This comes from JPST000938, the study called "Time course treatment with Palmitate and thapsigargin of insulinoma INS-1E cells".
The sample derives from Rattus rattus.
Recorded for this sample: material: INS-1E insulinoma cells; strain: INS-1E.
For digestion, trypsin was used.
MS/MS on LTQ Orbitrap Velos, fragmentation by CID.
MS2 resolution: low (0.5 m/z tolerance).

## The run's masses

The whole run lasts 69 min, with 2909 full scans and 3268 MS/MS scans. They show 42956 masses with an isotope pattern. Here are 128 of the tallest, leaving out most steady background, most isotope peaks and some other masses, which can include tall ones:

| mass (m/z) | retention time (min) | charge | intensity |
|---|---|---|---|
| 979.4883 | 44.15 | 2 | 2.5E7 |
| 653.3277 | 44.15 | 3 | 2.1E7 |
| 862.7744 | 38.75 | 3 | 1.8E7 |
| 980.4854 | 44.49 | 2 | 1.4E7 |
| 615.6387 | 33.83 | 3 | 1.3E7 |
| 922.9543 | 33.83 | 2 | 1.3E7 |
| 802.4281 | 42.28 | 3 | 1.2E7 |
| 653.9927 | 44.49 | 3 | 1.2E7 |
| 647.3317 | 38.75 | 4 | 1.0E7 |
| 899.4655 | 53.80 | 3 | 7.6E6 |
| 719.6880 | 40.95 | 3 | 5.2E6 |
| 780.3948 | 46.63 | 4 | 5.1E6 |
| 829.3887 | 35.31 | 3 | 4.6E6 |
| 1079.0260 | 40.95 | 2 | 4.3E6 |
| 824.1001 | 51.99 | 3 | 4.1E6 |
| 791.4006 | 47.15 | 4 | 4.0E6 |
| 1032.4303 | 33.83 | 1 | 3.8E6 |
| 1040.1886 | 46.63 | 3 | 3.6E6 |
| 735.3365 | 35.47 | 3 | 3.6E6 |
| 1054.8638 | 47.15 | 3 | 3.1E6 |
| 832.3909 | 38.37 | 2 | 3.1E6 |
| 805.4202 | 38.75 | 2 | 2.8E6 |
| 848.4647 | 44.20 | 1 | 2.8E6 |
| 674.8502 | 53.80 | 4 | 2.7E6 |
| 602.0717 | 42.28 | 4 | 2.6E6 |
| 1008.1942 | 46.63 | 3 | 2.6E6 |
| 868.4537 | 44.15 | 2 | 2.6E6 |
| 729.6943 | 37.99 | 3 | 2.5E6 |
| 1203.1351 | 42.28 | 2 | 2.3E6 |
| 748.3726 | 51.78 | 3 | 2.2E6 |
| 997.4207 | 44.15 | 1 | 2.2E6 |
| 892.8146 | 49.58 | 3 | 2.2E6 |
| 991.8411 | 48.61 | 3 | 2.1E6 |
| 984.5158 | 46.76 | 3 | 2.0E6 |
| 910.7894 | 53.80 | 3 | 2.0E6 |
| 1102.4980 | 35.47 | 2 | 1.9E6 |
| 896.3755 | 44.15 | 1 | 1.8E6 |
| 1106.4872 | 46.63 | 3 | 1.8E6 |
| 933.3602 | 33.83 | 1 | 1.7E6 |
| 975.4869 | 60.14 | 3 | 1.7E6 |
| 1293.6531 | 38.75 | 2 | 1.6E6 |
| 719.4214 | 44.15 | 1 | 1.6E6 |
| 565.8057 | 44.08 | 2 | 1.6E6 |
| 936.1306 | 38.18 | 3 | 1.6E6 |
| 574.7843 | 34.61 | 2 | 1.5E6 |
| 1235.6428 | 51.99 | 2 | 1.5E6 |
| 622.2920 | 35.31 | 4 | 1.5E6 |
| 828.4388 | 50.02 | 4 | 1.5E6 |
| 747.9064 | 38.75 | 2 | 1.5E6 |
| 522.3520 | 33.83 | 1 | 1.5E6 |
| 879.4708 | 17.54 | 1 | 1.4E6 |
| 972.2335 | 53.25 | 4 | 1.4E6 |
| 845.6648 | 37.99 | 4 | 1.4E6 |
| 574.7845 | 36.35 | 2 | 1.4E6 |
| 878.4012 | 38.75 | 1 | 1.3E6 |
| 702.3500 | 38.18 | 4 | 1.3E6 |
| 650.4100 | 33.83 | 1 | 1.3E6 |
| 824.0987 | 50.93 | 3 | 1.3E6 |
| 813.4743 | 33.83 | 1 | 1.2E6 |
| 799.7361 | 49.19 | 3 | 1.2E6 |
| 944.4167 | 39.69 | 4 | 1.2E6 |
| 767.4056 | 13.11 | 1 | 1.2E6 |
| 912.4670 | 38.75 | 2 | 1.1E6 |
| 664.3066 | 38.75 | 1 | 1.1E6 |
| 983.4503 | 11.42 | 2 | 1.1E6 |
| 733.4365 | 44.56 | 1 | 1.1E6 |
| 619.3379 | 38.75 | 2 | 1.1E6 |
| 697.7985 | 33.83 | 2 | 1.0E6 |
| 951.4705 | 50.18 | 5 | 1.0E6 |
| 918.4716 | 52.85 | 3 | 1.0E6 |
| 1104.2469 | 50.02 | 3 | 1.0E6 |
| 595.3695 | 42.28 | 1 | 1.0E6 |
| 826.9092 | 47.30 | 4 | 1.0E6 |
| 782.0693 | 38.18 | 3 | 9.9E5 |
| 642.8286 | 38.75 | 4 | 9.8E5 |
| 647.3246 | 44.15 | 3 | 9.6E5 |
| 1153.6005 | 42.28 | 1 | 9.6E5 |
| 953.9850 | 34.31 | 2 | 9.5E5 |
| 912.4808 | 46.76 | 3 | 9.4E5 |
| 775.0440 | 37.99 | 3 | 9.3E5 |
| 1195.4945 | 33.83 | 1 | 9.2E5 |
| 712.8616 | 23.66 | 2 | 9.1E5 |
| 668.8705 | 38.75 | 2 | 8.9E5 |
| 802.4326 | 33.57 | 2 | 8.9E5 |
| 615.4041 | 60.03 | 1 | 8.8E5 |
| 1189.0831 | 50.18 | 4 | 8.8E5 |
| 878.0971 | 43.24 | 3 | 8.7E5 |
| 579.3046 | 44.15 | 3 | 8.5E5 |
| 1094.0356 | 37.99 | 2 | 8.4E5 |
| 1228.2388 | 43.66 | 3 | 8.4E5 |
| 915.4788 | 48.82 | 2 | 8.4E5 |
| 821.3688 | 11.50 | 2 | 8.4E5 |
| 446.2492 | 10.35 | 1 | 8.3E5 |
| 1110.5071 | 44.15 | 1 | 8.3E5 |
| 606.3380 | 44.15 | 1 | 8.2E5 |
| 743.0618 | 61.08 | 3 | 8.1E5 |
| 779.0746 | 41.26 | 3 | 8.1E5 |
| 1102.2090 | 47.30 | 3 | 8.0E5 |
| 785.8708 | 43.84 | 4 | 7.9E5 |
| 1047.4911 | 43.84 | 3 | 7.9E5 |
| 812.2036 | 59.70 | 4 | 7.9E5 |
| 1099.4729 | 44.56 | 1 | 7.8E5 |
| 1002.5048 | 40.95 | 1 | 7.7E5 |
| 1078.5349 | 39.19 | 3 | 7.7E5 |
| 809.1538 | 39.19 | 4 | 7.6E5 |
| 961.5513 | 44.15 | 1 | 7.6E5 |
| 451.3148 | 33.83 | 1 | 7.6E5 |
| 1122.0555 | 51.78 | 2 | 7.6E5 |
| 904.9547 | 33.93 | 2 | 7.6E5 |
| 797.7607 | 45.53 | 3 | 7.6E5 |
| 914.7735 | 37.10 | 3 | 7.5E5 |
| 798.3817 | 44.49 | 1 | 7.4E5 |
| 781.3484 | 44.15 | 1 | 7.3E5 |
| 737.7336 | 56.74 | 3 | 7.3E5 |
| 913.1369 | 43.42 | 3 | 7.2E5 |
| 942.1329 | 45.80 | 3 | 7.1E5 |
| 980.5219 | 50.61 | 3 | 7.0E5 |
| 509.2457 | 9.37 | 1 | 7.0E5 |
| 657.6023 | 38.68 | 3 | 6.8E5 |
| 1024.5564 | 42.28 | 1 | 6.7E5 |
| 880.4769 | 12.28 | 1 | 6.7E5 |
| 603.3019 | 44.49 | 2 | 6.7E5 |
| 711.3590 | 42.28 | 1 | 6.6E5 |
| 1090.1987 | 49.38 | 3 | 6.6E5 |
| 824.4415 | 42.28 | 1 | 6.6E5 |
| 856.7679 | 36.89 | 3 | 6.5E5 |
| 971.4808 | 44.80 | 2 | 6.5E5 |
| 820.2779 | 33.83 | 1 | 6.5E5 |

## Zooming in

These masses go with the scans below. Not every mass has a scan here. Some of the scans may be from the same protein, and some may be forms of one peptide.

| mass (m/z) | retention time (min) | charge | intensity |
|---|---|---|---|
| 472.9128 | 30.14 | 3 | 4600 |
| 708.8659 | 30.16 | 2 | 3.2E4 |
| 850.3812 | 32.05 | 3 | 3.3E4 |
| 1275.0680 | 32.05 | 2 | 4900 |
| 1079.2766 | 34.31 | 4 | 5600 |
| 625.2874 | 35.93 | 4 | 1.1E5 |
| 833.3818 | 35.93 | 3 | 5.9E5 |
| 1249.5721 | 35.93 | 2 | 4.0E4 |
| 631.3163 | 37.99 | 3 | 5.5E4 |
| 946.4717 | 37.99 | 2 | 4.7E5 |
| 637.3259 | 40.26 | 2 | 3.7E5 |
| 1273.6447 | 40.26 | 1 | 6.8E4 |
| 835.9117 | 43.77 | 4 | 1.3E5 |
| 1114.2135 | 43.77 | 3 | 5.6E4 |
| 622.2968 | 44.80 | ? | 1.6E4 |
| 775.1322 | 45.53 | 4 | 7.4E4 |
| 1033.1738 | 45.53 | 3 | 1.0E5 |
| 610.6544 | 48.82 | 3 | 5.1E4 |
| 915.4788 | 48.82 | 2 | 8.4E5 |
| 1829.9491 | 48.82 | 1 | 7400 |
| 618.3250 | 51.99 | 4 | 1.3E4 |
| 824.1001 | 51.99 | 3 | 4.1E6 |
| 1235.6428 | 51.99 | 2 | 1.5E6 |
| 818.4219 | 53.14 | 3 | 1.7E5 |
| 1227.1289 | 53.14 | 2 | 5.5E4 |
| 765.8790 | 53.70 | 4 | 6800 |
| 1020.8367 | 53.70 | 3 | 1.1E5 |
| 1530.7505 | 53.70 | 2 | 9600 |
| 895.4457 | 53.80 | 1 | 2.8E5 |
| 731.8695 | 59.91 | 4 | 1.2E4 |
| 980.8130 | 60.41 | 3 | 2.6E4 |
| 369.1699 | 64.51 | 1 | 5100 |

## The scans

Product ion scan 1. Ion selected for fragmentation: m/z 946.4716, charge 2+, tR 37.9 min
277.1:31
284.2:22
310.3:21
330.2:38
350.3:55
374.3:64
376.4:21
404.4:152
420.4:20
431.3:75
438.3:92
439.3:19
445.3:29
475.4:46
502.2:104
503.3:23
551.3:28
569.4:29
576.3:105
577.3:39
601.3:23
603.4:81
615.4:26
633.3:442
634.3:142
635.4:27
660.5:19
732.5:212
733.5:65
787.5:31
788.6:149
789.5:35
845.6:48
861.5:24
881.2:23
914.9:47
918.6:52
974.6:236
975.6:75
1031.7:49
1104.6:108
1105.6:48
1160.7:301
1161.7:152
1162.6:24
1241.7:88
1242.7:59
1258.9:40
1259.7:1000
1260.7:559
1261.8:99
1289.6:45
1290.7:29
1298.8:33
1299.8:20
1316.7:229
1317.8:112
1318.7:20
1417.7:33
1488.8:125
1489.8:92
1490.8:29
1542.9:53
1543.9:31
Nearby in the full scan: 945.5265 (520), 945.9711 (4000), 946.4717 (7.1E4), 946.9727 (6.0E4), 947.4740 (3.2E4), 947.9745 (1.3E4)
Interpreted peaks:
y3: 350.3
a1: 376.4
b1: 404.4
b2: 475.4
y5: 576.3
y5 iso1: 577.3
b3: 603.4
y6-H2O: 615.4
y6: 633.3
y6 iso1: 634.3
b4: 660.5
y7: 732.5
y7 iso1: 733.5
b5: 788.6
b5 iso1: 789.5
b6: 845.6
y8: 861.5
y9: 918.6
b7: 974.6
b7 iso1: 975.6
b8: 1031.7
y11: 1104.6
y11 iso1: 1105.6
b9: 1160.7
b9 iso1: 1161.7
b10-H2O: 1241.7
b10: 1259.7
b10 iso1: 1260.7
y13: 1289.6
y13 iso1: 1290.7
b11-H2O: 1298.8
b11: 1316.7
b11 iso1: 1317.8
y14: 1417.7
y15: 1488.8
y15 iso1: 1489.8
b13: 1542.9
b13 iso1: 1543.9
Leading candidate: [iTRAQ8plex]-VAQGQGEGEVGPEM[Oxidation]AL (0.99)
Source protein: NADH dehydrogenase [ubiquinone] 1 beta subcomplex subunit 7 (Ndufb7, D3ZLT1, Rattus norvegicus)

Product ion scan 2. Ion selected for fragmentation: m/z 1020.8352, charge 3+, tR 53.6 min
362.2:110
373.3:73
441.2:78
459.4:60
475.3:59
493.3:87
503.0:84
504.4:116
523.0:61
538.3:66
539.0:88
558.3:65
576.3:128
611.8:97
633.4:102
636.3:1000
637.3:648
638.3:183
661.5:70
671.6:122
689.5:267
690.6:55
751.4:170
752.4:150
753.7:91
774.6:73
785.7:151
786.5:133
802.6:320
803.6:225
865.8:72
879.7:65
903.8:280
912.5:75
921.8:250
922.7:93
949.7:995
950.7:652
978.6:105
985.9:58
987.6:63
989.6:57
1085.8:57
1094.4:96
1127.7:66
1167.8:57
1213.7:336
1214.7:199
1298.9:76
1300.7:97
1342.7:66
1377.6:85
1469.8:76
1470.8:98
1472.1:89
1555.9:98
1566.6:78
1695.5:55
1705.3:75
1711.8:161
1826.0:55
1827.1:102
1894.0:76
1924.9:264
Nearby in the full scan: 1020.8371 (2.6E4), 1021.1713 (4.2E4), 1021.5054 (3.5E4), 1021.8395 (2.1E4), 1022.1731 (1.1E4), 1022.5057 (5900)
Interpreted peaks:
a2: 475.3
y4: 539.0
y5: 636.3
b9^2: 671.6
y6: 751.4
b8: 1213.7
b8 iso1: 1214.7
b10: 1469.8
b12: 1711.8
Leading candidate: [iTRAQ8plex]-VVESEDYSQQLEIVC[Carbamidomethyl]LIDPGC[Carbamidomethyl]FR (0.90)
Source protein: Ribosome maturation protein SBDS (Sbds, Q5RK30, Rattus norvegicus)

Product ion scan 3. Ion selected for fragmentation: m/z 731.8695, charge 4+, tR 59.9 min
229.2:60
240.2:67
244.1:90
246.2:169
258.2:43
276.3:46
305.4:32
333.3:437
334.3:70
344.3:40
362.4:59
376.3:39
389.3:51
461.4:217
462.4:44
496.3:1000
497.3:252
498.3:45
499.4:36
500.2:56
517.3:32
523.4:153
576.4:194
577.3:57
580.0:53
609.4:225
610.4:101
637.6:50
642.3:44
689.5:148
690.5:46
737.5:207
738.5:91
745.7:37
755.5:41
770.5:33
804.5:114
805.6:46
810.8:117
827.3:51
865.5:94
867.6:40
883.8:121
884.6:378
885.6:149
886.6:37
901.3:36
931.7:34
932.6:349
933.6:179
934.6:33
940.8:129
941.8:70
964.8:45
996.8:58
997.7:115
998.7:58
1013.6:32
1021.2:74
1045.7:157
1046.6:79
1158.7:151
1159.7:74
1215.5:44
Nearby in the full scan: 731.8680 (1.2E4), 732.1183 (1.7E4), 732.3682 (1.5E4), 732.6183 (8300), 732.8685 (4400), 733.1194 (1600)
Interpreted peaks:
y2-NH3: 229.2
y2: 246.2
y5^2: 305.4
y3: 333.3
b1: 362.4
b2: 461.4
b2 iso1: 462.4
y4: 496.3
y4 iso1: 497.3
b7^2: 523.4
b3: 576.4
b3 iso1: 577.3
y5: 609.4
y5 iso1: 610.4
b4: 689.5
b4 iso1: 690.5
y6: 737.5
y6 iso1: 738.5
b5: 804.5
b5 iso1: 805.6
y7-NH3: 867.6
y14^2: 883.8
y7: 884.6
y7 iso1: 885.6
b6: 932.6
b6 iso1: 933.6
y15^2: 940.8
b15^2: 1021.2
b7: 1045.7
b7 iso1: 1046.6
b8: 1158.7
b8 iso1: 1159.7
Leading candidate: [iTRAQ8plex]-GVDLDQLLDM[Oxidation]SYEQLM[Oxidation]QLYSAR (0.90)
Source protein: Small ribosomal subunit protein uS19 (Rps15, P62845, Rattus norvegicus)

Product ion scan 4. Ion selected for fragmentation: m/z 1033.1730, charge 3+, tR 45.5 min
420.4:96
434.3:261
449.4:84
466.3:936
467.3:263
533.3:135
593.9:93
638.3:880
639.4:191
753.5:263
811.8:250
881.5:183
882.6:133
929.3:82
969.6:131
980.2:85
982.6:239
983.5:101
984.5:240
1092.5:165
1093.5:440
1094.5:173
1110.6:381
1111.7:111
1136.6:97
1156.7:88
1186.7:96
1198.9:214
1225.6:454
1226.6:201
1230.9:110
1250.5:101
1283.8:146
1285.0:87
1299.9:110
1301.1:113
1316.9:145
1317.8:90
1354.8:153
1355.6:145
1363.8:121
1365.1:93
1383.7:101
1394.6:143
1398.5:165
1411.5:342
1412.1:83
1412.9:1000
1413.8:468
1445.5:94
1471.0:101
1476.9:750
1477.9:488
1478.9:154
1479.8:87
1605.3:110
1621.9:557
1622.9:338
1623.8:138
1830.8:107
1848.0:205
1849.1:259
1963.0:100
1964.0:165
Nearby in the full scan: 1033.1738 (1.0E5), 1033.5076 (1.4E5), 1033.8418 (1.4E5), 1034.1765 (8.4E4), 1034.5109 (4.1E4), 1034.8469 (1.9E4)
Interpreted peaks:
b1: 434.3
y4-NH3: 449.4
y4: 466.3
y4 iso1: 467.3
b2: 533.3
y6: 638.3
y6 iso1: 639.4
y7: 753.5
y15^2: 811.8
y8: 881.5
y8 iso1: 882.6
y9: 982.6
y9 iso1: 983.5
y10-H2O: 1092.5
y10-NH3: 1093.5
y10-NH3 iso1: 1094.5
y10: 1110.6
y10 iso1: 1111.7
y11: 1225.6
b19^2: 1230.9
b21^2: 1316.9
y12: 1354.8
y12 iso1: 1355.6
b9: 1363.8
y13-NH3: 1394.6
y13: 1411.5
b10: 1476.9
b10 iso1: 1477.9
y15: 1621.9
y15 iso1: 1622.9
y17: 1848.0
y17 iso1: 1849.1
y18: 1963.0
Leading candidate: [iTRAQ8plex]-EVIM[Oxidation]RADDLLPLGEDQTQDGDFGSR (0.99)
Source protein: U4/U6.U5 tri-snRNP-associated protein 1 (Sart1, Q5XIW8, Rattus norvegicus)

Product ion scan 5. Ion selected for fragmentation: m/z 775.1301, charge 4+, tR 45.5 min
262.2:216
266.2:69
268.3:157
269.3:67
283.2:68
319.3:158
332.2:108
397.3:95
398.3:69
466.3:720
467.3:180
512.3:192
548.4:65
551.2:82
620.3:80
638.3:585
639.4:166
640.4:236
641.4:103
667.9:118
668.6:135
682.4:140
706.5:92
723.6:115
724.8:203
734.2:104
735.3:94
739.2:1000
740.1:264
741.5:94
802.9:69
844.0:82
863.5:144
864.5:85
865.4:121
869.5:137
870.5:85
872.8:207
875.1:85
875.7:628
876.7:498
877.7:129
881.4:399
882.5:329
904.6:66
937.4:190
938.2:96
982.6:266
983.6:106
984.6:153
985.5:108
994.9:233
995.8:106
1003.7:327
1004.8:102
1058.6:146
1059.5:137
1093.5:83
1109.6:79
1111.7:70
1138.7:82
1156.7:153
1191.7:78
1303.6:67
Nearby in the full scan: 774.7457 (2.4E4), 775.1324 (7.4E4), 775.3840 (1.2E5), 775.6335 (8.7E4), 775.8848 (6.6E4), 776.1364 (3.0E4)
The same neutral mass as scan 4, in a different charge state and at about the same time. Shared peaks include that scan's y4, y6 and y8.
Interpreted peaks:
y2: 262.2
y3: 319.3
y4: 466.3
y4 iso1: 467.3
y6-H2O: 620.3
y6: 638.3
y6 iso1: 639.4
b9^2: 682.4
y13^2: 706.5
b10^2: 739.2
b12^2: 844.0
b13-H2O^2 or y8-H2O: 863.5
b13^2: 872.8
y8: 881.4
b15^2: 994.9
b16^2: 1058.6
y10-NH3: 1093.5
b17^2: 1109.6
Leading candidate: [iTRAQ8plex]-EVIM[Oxidation]RADDLLPLGEDQTQDGDFGSR (0.99)
Source protein: U4/U6.U5 tri-snRNP-associated protein 1 (Sart1, Q5XIW8, Rattus norvegicus)

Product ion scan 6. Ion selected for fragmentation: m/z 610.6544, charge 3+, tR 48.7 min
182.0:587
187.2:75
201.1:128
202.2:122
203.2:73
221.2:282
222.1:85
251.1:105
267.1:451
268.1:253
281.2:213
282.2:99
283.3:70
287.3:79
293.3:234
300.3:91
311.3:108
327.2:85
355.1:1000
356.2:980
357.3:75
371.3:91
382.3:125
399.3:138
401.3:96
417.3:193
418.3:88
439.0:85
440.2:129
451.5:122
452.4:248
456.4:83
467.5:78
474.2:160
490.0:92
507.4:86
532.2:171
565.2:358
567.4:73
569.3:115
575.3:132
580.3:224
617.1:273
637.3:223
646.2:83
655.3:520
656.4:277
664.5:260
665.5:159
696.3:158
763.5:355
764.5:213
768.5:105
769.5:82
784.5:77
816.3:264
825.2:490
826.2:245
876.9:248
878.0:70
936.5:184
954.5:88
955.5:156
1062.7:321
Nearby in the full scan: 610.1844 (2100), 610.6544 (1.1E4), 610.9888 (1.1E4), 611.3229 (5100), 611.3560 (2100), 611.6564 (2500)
Interpreted peaks:
y1: 182.0
y2: 311.3
y3: 440.2
b1: 452.4
b6^2: 467.5
b7^2: 532.2
b2: 565.2
y5-H2O: 580.3
b9^2: 617.1
y6-H2O: 637.3
y6: 655.3
y6 iso1: 656.4
b3: 664.5
b11^2: 696.3
b4: 763.5
b4 iso1: 764.5
y7: 768.5
b13^2: 825.2
y9: 954.5
b7: 1062.7
Leading candidate: [iTRAQ8plex]-M[Oxidation]IVVLGEIGGTEEY (0.99)
Source protein: ATP-citrate synthase (Acly, P16638, Rattus norvegicus)

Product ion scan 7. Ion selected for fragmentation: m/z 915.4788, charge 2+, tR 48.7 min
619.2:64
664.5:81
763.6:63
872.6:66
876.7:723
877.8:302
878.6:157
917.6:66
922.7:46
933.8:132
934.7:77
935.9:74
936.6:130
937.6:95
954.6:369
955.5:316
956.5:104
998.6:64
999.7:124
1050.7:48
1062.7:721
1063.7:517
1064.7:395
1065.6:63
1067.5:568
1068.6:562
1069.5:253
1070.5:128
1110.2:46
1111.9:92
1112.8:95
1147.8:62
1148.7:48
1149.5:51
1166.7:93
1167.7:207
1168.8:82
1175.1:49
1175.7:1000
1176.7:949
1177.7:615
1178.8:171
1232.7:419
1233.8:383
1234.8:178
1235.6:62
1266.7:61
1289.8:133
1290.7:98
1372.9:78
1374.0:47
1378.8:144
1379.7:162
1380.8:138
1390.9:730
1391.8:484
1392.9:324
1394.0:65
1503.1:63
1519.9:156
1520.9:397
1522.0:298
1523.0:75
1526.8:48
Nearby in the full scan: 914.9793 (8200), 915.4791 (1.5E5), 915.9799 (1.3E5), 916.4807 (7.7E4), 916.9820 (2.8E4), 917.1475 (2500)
The same neutral mass as scan 6, in a different charge state and at about the same time. Recurring here: scan 6's b3, b4, b7 and y9.
Interpreted peaks:
b3: 664.5
b4: 763.6
b5: 876.7
b5 iso1: 877.8
b6: 933.8
b6 iso1: 934.7
y9: 954.6
b7: 1062.7
b7 iso1: 1063.7
y10: 1067.5
a8: 1147.8
y11: 1166.7
b8: 1175.7
b9: 1232.7
b9 iso1: 1233.8
b10: 1289.8
b10 iso1: 1290.7
b11-H2O: 1372.9
b11-H2O iso1: 1374.0
y13: 1378.8
b11: 1390.9
b11 iso1: 1391.8
b12: 1519.9
Leading candidate: [iTRAQ8plex]-M[Oxidation]IVVLGEIGGTEEY (0.99)
Source protein: ATP-citrate synthase (Acly, P16638, Rattus norvegicus)

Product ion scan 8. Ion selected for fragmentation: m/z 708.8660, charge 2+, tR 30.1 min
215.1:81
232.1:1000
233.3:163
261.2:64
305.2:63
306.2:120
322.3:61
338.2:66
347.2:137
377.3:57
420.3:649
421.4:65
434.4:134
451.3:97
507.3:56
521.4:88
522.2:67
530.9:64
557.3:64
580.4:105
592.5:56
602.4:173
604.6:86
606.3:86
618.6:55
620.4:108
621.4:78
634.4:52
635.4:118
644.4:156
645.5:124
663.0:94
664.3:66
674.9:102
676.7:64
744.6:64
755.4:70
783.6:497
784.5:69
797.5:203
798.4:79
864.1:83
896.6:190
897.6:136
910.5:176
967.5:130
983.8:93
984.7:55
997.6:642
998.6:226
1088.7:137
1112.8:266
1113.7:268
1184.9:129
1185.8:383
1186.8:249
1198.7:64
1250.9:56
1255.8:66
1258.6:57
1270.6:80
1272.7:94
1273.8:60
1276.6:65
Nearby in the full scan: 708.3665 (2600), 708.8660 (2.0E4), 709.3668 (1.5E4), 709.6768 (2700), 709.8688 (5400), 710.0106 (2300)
Interpreted peaks:
y2-NH3: 215.1
y2: 232.1
y5^2: 261.2
y3: 347.2
b1: 420.3
b1 iso1: 421.4
y4: 434.4
b2: 507.3
y5: 521.4
a3: 592.5
b3-H2O: 602.4
b3: 620.4
y6: 634.4
a4: 755.4
b4: 783.6
b4 iso1: 784.5
y7: 797.5
y7 iso1: 798.4
b5: 896.6
b5 iso1: 897.6
y8: 910.5
b6: 983.8
b6 iso1: 984.7
y9: 997.6
y9 iso1: 998.6
b8: 1185.8
b8 iso1: 1186.8
Leading candidate: [iTRAQ8plex]-DSLYISSN[Deamidated]GR (0.99)
Source protein: Centrosomal protein 170B (Cep170b, D4A1G8, Rattus norvegicus)

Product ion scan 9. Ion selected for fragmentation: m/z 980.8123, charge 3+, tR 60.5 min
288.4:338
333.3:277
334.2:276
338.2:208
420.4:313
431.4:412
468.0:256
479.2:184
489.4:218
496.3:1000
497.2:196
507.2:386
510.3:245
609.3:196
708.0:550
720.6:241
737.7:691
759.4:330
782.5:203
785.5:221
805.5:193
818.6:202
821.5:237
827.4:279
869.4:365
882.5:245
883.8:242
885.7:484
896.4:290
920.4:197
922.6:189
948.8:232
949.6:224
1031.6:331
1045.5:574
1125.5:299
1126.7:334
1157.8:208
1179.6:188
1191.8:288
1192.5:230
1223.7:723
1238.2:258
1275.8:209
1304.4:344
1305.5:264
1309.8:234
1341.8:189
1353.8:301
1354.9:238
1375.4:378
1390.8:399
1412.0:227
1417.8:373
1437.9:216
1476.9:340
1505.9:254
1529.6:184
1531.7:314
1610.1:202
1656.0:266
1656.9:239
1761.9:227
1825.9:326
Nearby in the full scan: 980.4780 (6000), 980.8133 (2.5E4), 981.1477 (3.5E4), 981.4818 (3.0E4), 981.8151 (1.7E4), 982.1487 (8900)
Interpreted peaks: none
Leading candidate: no peptide assigned

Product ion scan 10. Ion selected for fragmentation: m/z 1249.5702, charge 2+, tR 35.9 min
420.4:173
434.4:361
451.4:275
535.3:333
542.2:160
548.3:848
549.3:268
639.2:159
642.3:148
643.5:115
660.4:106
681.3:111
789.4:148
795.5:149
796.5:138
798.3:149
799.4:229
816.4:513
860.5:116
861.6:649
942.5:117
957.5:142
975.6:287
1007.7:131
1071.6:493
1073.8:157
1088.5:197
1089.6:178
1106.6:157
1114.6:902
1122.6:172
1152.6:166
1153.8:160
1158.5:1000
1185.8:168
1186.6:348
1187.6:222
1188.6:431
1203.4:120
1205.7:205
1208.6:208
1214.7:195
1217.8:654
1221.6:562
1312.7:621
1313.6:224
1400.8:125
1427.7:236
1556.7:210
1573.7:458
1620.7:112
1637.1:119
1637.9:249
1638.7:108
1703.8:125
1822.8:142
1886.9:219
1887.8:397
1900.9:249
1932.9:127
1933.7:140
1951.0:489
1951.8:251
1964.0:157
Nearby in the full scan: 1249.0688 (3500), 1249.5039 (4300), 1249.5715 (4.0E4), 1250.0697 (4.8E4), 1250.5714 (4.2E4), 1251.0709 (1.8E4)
Interpreted peaks:
b1: 420.4
y1-NH3: 434.4
y1: 451.4
b2: 535.3
y2: 548.3
y2 iso1: 549.3
y3-NH3: 660.4
b4: 795.5
y5: 861.6
b5: 942.5
b6: 1071.6
y8: 1152.6
a7: 1158.5
b7: 1186.6
b7 iso1: 1187.6
y9: 1312.7
y9 iso1: 1313.6
y10: 1427.7
y11: 1556.7
b11: 1637.9
b11 iso1: 1638.7
y12: 1703.8
b14-H2O: 1932.9
b14-H2O iso1: 1933.7
b14: 1951.0
b14 iso1: 1951.8
y14: 1964.0
Leading candidate: [iTRAQ8plex]-DDM[Oxidation]IFEDC[Carbamidomethyl]GSM[Oxidation]PSEPK[iTRAQ8plex] (0.99)
Source protein: Sodium/potassium-transporting ATPase subunit beta-1 (Atp1b1, P07340, Rattus norvegicus)

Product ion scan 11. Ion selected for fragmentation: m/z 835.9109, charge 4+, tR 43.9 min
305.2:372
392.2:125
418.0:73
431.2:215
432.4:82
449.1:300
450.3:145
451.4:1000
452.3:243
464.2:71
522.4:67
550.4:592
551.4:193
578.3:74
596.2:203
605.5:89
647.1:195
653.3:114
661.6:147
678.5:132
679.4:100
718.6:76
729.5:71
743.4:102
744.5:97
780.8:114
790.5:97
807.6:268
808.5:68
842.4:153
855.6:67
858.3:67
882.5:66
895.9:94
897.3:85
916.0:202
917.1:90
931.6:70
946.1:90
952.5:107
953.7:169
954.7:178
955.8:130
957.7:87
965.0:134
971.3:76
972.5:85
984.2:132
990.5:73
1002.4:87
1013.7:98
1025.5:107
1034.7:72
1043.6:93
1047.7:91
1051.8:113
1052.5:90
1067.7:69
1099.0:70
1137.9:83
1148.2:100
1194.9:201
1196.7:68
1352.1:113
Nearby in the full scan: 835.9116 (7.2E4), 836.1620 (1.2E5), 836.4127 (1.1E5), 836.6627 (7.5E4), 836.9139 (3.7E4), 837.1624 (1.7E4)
Interpreted peaks:
b2: 305.2
b3: 392.2
b4-H2O: 431.2
b4: 449.1
y1: 451.4
y1 iso1: 452.3
y2: 550.4
y2 iso1: 551.4
b5-H2O: 578.3
b5: 596.2
y9^2: 647.1
b6: 653.3
y3-NH3: 661.6
y3: 678.5
y18^3: 780.8
y4-NH3: 790.5
y4: 807.6
y4 iso1: 808.5
b8: 855.6
y22^3: 916.0
y5: 954.7
y5 iso1: 955.8
y24^3 or b9-H2O: 984.2
b9: 1002.4
y6: 1067.7
b21^2: 1137.9
Leading candidate: [Acetyl]-M[Oxidation]DSGFGSDFGGTGGGK[iTRAQ8plex]LDPGAIM[Oxidation]EQVK[iTRAQ8plex] (0.99)
Source protein: Mitochondrial import inner membrane translocase subunit Tim13 (Timm13, P62076, Rattus norvegicus)

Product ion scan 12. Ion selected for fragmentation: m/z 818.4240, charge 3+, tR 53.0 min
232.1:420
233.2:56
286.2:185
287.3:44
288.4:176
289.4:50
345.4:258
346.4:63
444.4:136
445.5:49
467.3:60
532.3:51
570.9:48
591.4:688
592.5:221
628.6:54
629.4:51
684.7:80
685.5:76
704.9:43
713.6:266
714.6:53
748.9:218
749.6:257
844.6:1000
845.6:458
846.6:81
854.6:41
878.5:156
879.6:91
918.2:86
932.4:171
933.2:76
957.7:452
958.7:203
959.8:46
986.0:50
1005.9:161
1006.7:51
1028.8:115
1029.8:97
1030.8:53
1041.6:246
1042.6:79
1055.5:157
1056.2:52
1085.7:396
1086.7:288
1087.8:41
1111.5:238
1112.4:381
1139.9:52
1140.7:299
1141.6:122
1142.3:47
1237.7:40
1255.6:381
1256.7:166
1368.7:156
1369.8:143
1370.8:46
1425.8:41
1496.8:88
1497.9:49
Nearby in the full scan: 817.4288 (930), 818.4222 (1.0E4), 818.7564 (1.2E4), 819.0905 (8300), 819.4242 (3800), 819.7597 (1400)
Interpreted peaks:
y2: 232.1
y3: 345.4
y4: 444.4
y4 iso1: 445.5
y5: 591.4
y5 iso1: 592.5
b10^2: 713.6
b11^2: 748.9
y8: 844.6
y8 iso1: 845.6
b5: 878.5
b5 iso1: 879.6
b15^2: 932.4
y9: 957.7
y9 iso1: 958.7
b16^2: 1005.9
y10: 1028.8
b6: 1041.6
b6 iso1: 1042.6
b17^2: 1055.5
y11: 1085.7
y11 iso1: 1086.7
b18^2: 1111.5
b7: 1140.7
b7 iso1: 1141.6
b8-H2O: 1237.7
b8: 1255.6
b8 iso1: 1256.7
b9: 1368.7
b9 iso1: 1369.8
b10: 1425.8
b11: 1496.8
b11 iso1: 1497.9
Leading candidate: [iTRAQ8plex]-EEADEYVDIGALN[Ammonia-loss]GVFVLGR (0.70); or none of these (0.30)
Source protein: ATP-citrate synthase (Acly, P16638, Rattus norvegicus), if the peptide is right

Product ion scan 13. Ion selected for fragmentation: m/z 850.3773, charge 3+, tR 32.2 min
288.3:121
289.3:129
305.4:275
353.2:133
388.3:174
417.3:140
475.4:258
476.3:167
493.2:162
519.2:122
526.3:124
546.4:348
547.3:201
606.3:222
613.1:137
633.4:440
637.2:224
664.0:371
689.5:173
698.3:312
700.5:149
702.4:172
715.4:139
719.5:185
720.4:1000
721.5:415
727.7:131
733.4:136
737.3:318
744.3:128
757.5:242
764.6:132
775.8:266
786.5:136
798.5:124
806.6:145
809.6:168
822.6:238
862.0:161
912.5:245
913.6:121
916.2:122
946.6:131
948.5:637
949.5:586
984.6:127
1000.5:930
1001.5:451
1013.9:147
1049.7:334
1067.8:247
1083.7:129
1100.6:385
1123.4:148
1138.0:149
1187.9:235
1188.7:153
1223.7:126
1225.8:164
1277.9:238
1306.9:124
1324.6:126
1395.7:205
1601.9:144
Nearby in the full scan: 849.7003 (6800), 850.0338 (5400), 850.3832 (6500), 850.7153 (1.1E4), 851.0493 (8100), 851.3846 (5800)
Interpreted peaks:
y2: 288.3
y3: 417.3
y4: 546.4
y5: 633.4
b9^2: 664.0
b10-H2O^2: 698.3
y6-H2O: 702.4
y6: 720.4
y6 iso1: 721.5
y14^2: 775.8
b4: 798.5
y8: 948.5
b6: 1000.5
b6 iso1: 1001.5
y9: 1049.7
y11: 1223.7
y12: 1324.6
b12: 1601.9
Leading candidate: [iTRAQ8plex]-GM[Oxidation]C[Carbamidomethyl]EDSPQTSSTDLSSEELR (0.99)
Source protein: Ataxin-3 (Atxn3, O35815, Rattus norvegicus)

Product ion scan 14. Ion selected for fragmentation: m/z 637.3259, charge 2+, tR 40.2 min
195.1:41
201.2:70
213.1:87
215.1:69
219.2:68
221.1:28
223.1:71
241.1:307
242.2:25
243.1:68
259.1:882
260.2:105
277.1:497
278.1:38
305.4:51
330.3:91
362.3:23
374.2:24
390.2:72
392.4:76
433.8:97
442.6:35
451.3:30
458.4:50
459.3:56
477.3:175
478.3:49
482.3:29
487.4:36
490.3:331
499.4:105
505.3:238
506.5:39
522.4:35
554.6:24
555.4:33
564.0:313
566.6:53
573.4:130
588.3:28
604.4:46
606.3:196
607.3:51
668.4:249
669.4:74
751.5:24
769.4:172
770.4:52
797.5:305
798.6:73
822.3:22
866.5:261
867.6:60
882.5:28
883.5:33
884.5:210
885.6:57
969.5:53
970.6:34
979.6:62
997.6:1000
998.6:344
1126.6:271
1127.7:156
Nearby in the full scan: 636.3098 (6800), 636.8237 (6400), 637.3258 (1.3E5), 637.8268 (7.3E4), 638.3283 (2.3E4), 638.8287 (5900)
Interpreted peaks:
y2-H2O: 259.1
y2: 277.1
y3: 390.2
b1: 392.4
y4-H2O: 459.3
y4: 477.3
y4 iso1: 478.3
b2-H2O: 487.4
b2: 505.3
b2 iso1: 506.5
y5-H2O: 588.3
y5: 606.3
y5 iso1: 607.3
b3: 668.4
b3 iso1: 669.4
y6: 769.4
y6 iso1: 770.4
b4: 797.5
b4 iso1: 798.6
b5-H2O: 866.5
b5-H2O iso1: 867.6
y7: 882.5
b5: 884.5
b5 iso1: 885.6
b6-H2O: 979.6
b6: 997.6
b6 iso1: 998.6
b7: 1126.6
b7 iso1: 1127.7
Leading candidate: [iTRAQ8plex]-SLYESIEE (0.99)
Source protein: Long-chain-fatty-acid--CoA ligase 5 (Acsl5, O88813, Rattus norvegicus)

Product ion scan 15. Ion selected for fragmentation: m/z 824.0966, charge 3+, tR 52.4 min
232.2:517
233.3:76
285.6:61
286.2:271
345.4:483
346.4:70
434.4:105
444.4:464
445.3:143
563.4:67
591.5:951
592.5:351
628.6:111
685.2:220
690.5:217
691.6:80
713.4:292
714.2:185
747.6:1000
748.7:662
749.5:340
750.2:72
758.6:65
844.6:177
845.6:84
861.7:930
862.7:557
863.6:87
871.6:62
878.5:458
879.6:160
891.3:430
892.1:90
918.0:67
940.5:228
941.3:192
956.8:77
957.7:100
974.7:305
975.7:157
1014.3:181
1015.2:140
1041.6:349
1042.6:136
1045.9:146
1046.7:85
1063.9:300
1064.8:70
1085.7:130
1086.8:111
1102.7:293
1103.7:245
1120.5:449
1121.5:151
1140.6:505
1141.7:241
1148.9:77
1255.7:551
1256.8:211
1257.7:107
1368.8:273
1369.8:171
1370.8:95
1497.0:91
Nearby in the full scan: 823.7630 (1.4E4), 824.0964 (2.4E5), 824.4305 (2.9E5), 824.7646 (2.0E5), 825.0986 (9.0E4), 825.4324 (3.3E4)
Interpreted peaks:
y2: 232.2
y3: 345.4
b1: 434.4
y4: 444.4
y4 iso1: 445.3
b2: 563.4
y5: 591.5
y5 iso1: 592.5
b8^2: 628.6
b9^2: 685.2
y6: 690.5
y6 iso1: 691.6
b10^2: 713.4
y7: 747.6
y8-NH3: 844.6
y8-NH3 iso1: 845.6
y8 or y16^2: 861.7
b5: 878.5
b5 iso1: 879.6
b14^2: 891.3
b15^2: 940.5
y9-H2O: 956.8
y9-NH3: 957.7
y9: 974.7
y9 iso1: 975.7
b16^2: 1014.3
b6: 1041.6
b6 iso1: 1042.6
b17^2: 1063.9
y11-NH3: 1085.7
y11-NH3 iso1: 1086.8
y11: 1102.7
y11 iso1: 1103.7
b18^2: 1120.5
b7: 1140.6
b7 iso1: 1141.7
b19^2: 1148.9
b8: 1255.7
b8 iso1: 1256.8
b9: 1368.8
b9 iso1: 1369.8
b11: 1497.0
Leading candidate: [iTRAQ8plex]-EEADEYVDIGALNGVFVLGR (0.99)
Source protein: ATP-citrate synthase (Acly, P16638, Rattus norvegicus)

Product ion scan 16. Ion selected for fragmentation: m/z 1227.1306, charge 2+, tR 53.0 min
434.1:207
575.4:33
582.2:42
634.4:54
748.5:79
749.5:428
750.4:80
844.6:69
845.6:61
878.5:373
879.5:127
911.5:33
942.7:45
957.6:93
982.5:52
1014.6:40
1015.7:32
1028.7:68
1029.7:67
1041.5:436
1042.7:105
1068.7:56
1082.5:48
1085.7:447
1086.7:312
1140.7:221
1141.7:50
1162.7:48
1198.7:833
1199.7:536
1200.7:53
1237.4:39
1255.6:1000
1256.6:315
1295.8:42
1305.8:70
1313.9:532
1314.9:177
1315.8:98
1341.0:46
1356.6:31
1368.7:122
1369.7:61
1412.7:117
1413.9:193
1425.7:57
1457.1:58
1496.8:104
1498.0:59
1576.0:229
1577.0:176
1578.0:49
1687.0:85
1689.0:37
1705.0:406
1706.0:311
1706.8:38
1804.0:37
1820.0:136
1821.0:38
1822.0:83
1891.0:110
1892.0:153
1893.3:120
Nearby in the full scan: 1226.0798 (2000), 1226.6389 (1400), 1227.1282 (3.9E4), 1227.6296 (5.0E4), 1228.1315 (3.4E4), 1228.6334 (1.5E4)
Relative to scan 15, the neutral mass is about 17.02 Da lighter. Recurring here: that scan's b1, b5, b6, b7, b8, b9 and b11. Moved by the same mass: scan 15's y9 to 957.6, y11 to 1085.7.
Interpreted peaks:
b1: 434.1
b3: 634.4
b4: 749.5
b4 iso1: 750.4
y8: 844.6
b5: 878.5
b5 iso1: 879.5
y9: 957.6
y10: 1028.7
b6: 1041.5
b6 iso1: 1042.7
y11-NH3: 1068.7
y11: 1085.7
y11 iso1: 1086.7
b7: 1140.7
b7 iso1: 1141.7
y12: 1198.7
y12 iso1: 1199.7
b8-H2O: 1237.4
b8: 1255.6
b8 iso1: 1256.6
y13-H2O: 1295.8
y13: 1313.9
y13 iso1: 1314.9
b9: 1368.7
b9 iso1: 1369.7
y14: 1412.7
b10: 1425.7
b11: 1496.8
b11 iso1: 1498.0
y15: 1576.0
y15 iso1: 1577.0
y16-H2O: 1687.0
b13-H2O: 1689.0
y16: 1705.0
y16 iso1: 1706.0
y17: 1820.0
y17 iso1: 1821.0
y18: 1891.0
y18 iso1: 1892.0
Leading candidate: [iTRAQ8plex]-EEADEYVDIGALN[Ammonia-loss]GVFVLGR (0.70); or none of these (0.30)
Source protein: ATP-citrate synthase (Acly, P16638, Rattus norvegicus), if the peptide is right

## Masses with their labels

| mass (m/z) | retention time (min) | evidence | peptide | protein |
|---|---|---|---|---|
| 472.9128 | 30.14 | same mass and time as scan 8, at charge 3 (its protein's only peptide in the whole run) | [iTRAQ8plex]-DSLYISSN[Deamidated]GR | Cep170b (rests on one peptide) |
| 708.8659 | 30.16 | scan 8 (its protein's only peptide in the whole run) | [iTRAQ8plex]-DSLYISSN[Deamidated]GR | Cep170b (rests on one peptide) |
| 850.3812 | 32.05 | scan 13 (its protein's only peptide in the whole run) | [iTRAQ8plex]-GM[Oxidation]C[Carbamidomethyl]EDSPQTSSTDLSSEELR | Atxn3 (rests on one peptide) |
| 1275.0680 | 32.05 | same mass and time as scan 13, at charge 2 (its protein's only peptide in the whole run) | [iTRAQ8plex]-GM[Oxidation]C[Carbamidomethyl]EDSPQTSSTDLSSEELR | Atxn3 (rests on one peptide) |
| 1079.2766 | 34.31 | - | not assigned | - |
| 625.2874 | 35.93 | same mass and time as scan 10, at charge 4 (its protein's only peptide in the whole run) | [iTRAQ8plex]-DDM[Oxidation]IFEDC[Carbamidomethyl]GSM[Oxidation]PSEPK[iTRAQ8plex] | Atp1b1 (rests on one peptide) |
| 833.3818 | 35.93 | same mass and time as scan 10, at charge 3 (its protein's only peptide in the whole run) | [iTRAQ8plex]-DDM[Oxidation]IFEDC[Carbamidomethyl]GSM[Oxidation]PSEPK[iTRAQ8plex] | Atp1b1 (rests on one peptide) |
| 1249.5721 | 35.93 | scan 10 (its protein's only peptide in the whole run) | [iTRAQ8plex]-DDM[Oxidation]IFEDC[Carbamidomethyl]GSM[Oxidation]PSEPK[iTRAQ8plex] | Atp1b1 (rests on one peptide) |
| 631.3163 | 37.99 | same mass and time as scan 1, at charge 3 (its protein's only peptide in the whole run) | [iTRAQ8plex]-VAQGQGEGEVGPEM[Oxidation]AL | Ndufb7 (rests on one peptide) |
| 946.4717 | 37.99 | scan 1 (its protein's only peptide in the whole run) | [iTRAQ8plex]-VAQGQGEGEVGPEM[Oxidation]AL | Ndufb7 (rests on one peptide) |
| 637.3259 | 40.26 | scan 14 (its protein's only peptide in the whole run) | [iTRAQ8plex]-SLYESIEE | Acsl5 (rests on one peptide) |
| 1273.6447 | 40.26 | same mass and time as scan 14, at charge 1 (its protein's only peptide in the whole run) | [iTRAQ8plex]-SLYESIEE | Acsl5 (rests on one peptide) |
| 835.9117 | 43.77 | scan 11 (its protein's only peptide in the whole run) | [Acetyl]-M[Oxidation]DSGFGSDFGGTGGGK[iTRAQ8plex]LDPGAIM[Oxidation]EQVK[iTRAQ8plex] | Timm13 (rests on one peptide) |
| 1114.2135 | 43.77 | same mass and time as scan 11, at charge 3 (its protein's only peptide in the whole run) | [Acetyl]-M[Oxidation]DSGFGSDFGGTGGGK[iTRAQ8plex]LDPGAIM[Oxidation]EQVK[iTRAQ8plex] | Timm13 (rests on one peptide) |
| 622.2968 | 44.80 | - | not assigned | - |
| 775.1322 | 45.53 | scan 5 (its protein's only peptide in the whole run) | [iTRAQ8plex]-EVIM[Oxidation]RADDLLPLGEDQTQDGDFGSR | Sart1 (rests on one peptide) |
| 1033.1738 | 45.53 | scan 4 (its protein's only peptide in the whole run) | [iTRAQ8plex]-EVIM[Oxidation]RADDLLPLGEDQTQDGDFGSR | Sart1 (rests on one peptide) |
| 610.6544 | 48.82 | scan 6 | [iTRAQ8plex]-M[Oxidation]IVVLGEIGGTEEY | Acly |
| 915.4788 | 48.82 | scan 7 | [iTRAQ8plex]-M[Oxidation]IVVLGEIGGTEEY | Acly |
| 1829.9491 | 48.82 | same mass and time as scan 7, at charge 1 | [iTRAQ8plex]-M[Oxidation]IVVLGEIGGTEEY | Acly |
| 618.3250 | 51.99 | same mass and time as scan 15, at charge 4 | [iTRAQ8plex]-EEADEYVDIGALNGVFVLGR | Acly |
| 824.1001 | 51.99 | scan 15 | [iTRAQ8plex]-EEADEYVDIGALNGVFVLGR | Acly |
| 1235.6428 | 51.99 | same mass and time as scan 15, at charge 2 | [iTRAQ8plex]-EEADEYVDIGALNGVFVLGR | Acly |
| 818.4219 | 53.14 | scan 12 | [iTRAQ8plex]-EEADEYVDIGALN[Ammonia-loss]GVFVLGR (uncertain) | Acly, if the peptide is right |
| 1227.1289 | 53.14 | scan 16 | [iTRAQ8plex]-EEADEYVDIGALN[Ammonia-loss]GVFVLGR (uncertain) | Acly, if the peptide is right |
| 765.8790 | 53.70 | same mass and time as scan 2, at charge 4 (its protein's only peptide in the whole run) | [iTRAQ8plex]-VVESEDYSQQLEIVC[Carbamidomethyl]LIDPGC[Carbamidomethyl]FR | Sbds (rests on one peptide) |
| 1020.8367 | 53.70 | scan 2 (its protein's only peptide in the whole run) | [iTRAQ8plex]-VVESEDYSQQLEIVC[Carbamidomethyl]LIDPGC[Carbamidomethyl]FR | Sbds (rests on one peptide) |
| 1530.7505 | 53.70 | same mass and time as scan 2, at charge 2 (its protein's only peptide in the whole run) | [iTRAQ8plex]-VVESEDYSQQLEIVC[Carbamidomethyl]LIDPGC[Carbamidomethyl]FR | Sbds (rests on one peptide) |
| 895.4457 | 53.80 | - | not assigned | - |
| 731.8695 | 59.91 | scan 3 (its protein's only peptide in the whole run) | [iTRAQ8plex]-GVDLDQLLDM[Oxidation]SYEQLM[Oxidation]QLYSAR | Rps15 (rests on one peptide) |
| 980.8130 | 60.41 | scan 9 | not assigned | - |
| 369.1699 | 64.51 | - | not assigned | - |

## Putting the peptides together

- Scans 6, 7 and 15: 2 peptides of ATP-citrate synthase (Acly, P16638, Rattus norvegicus). These scans cover residues 711-724 and 1045-1064 of its 1100 residues. Scans 12 and 16 may belong here too.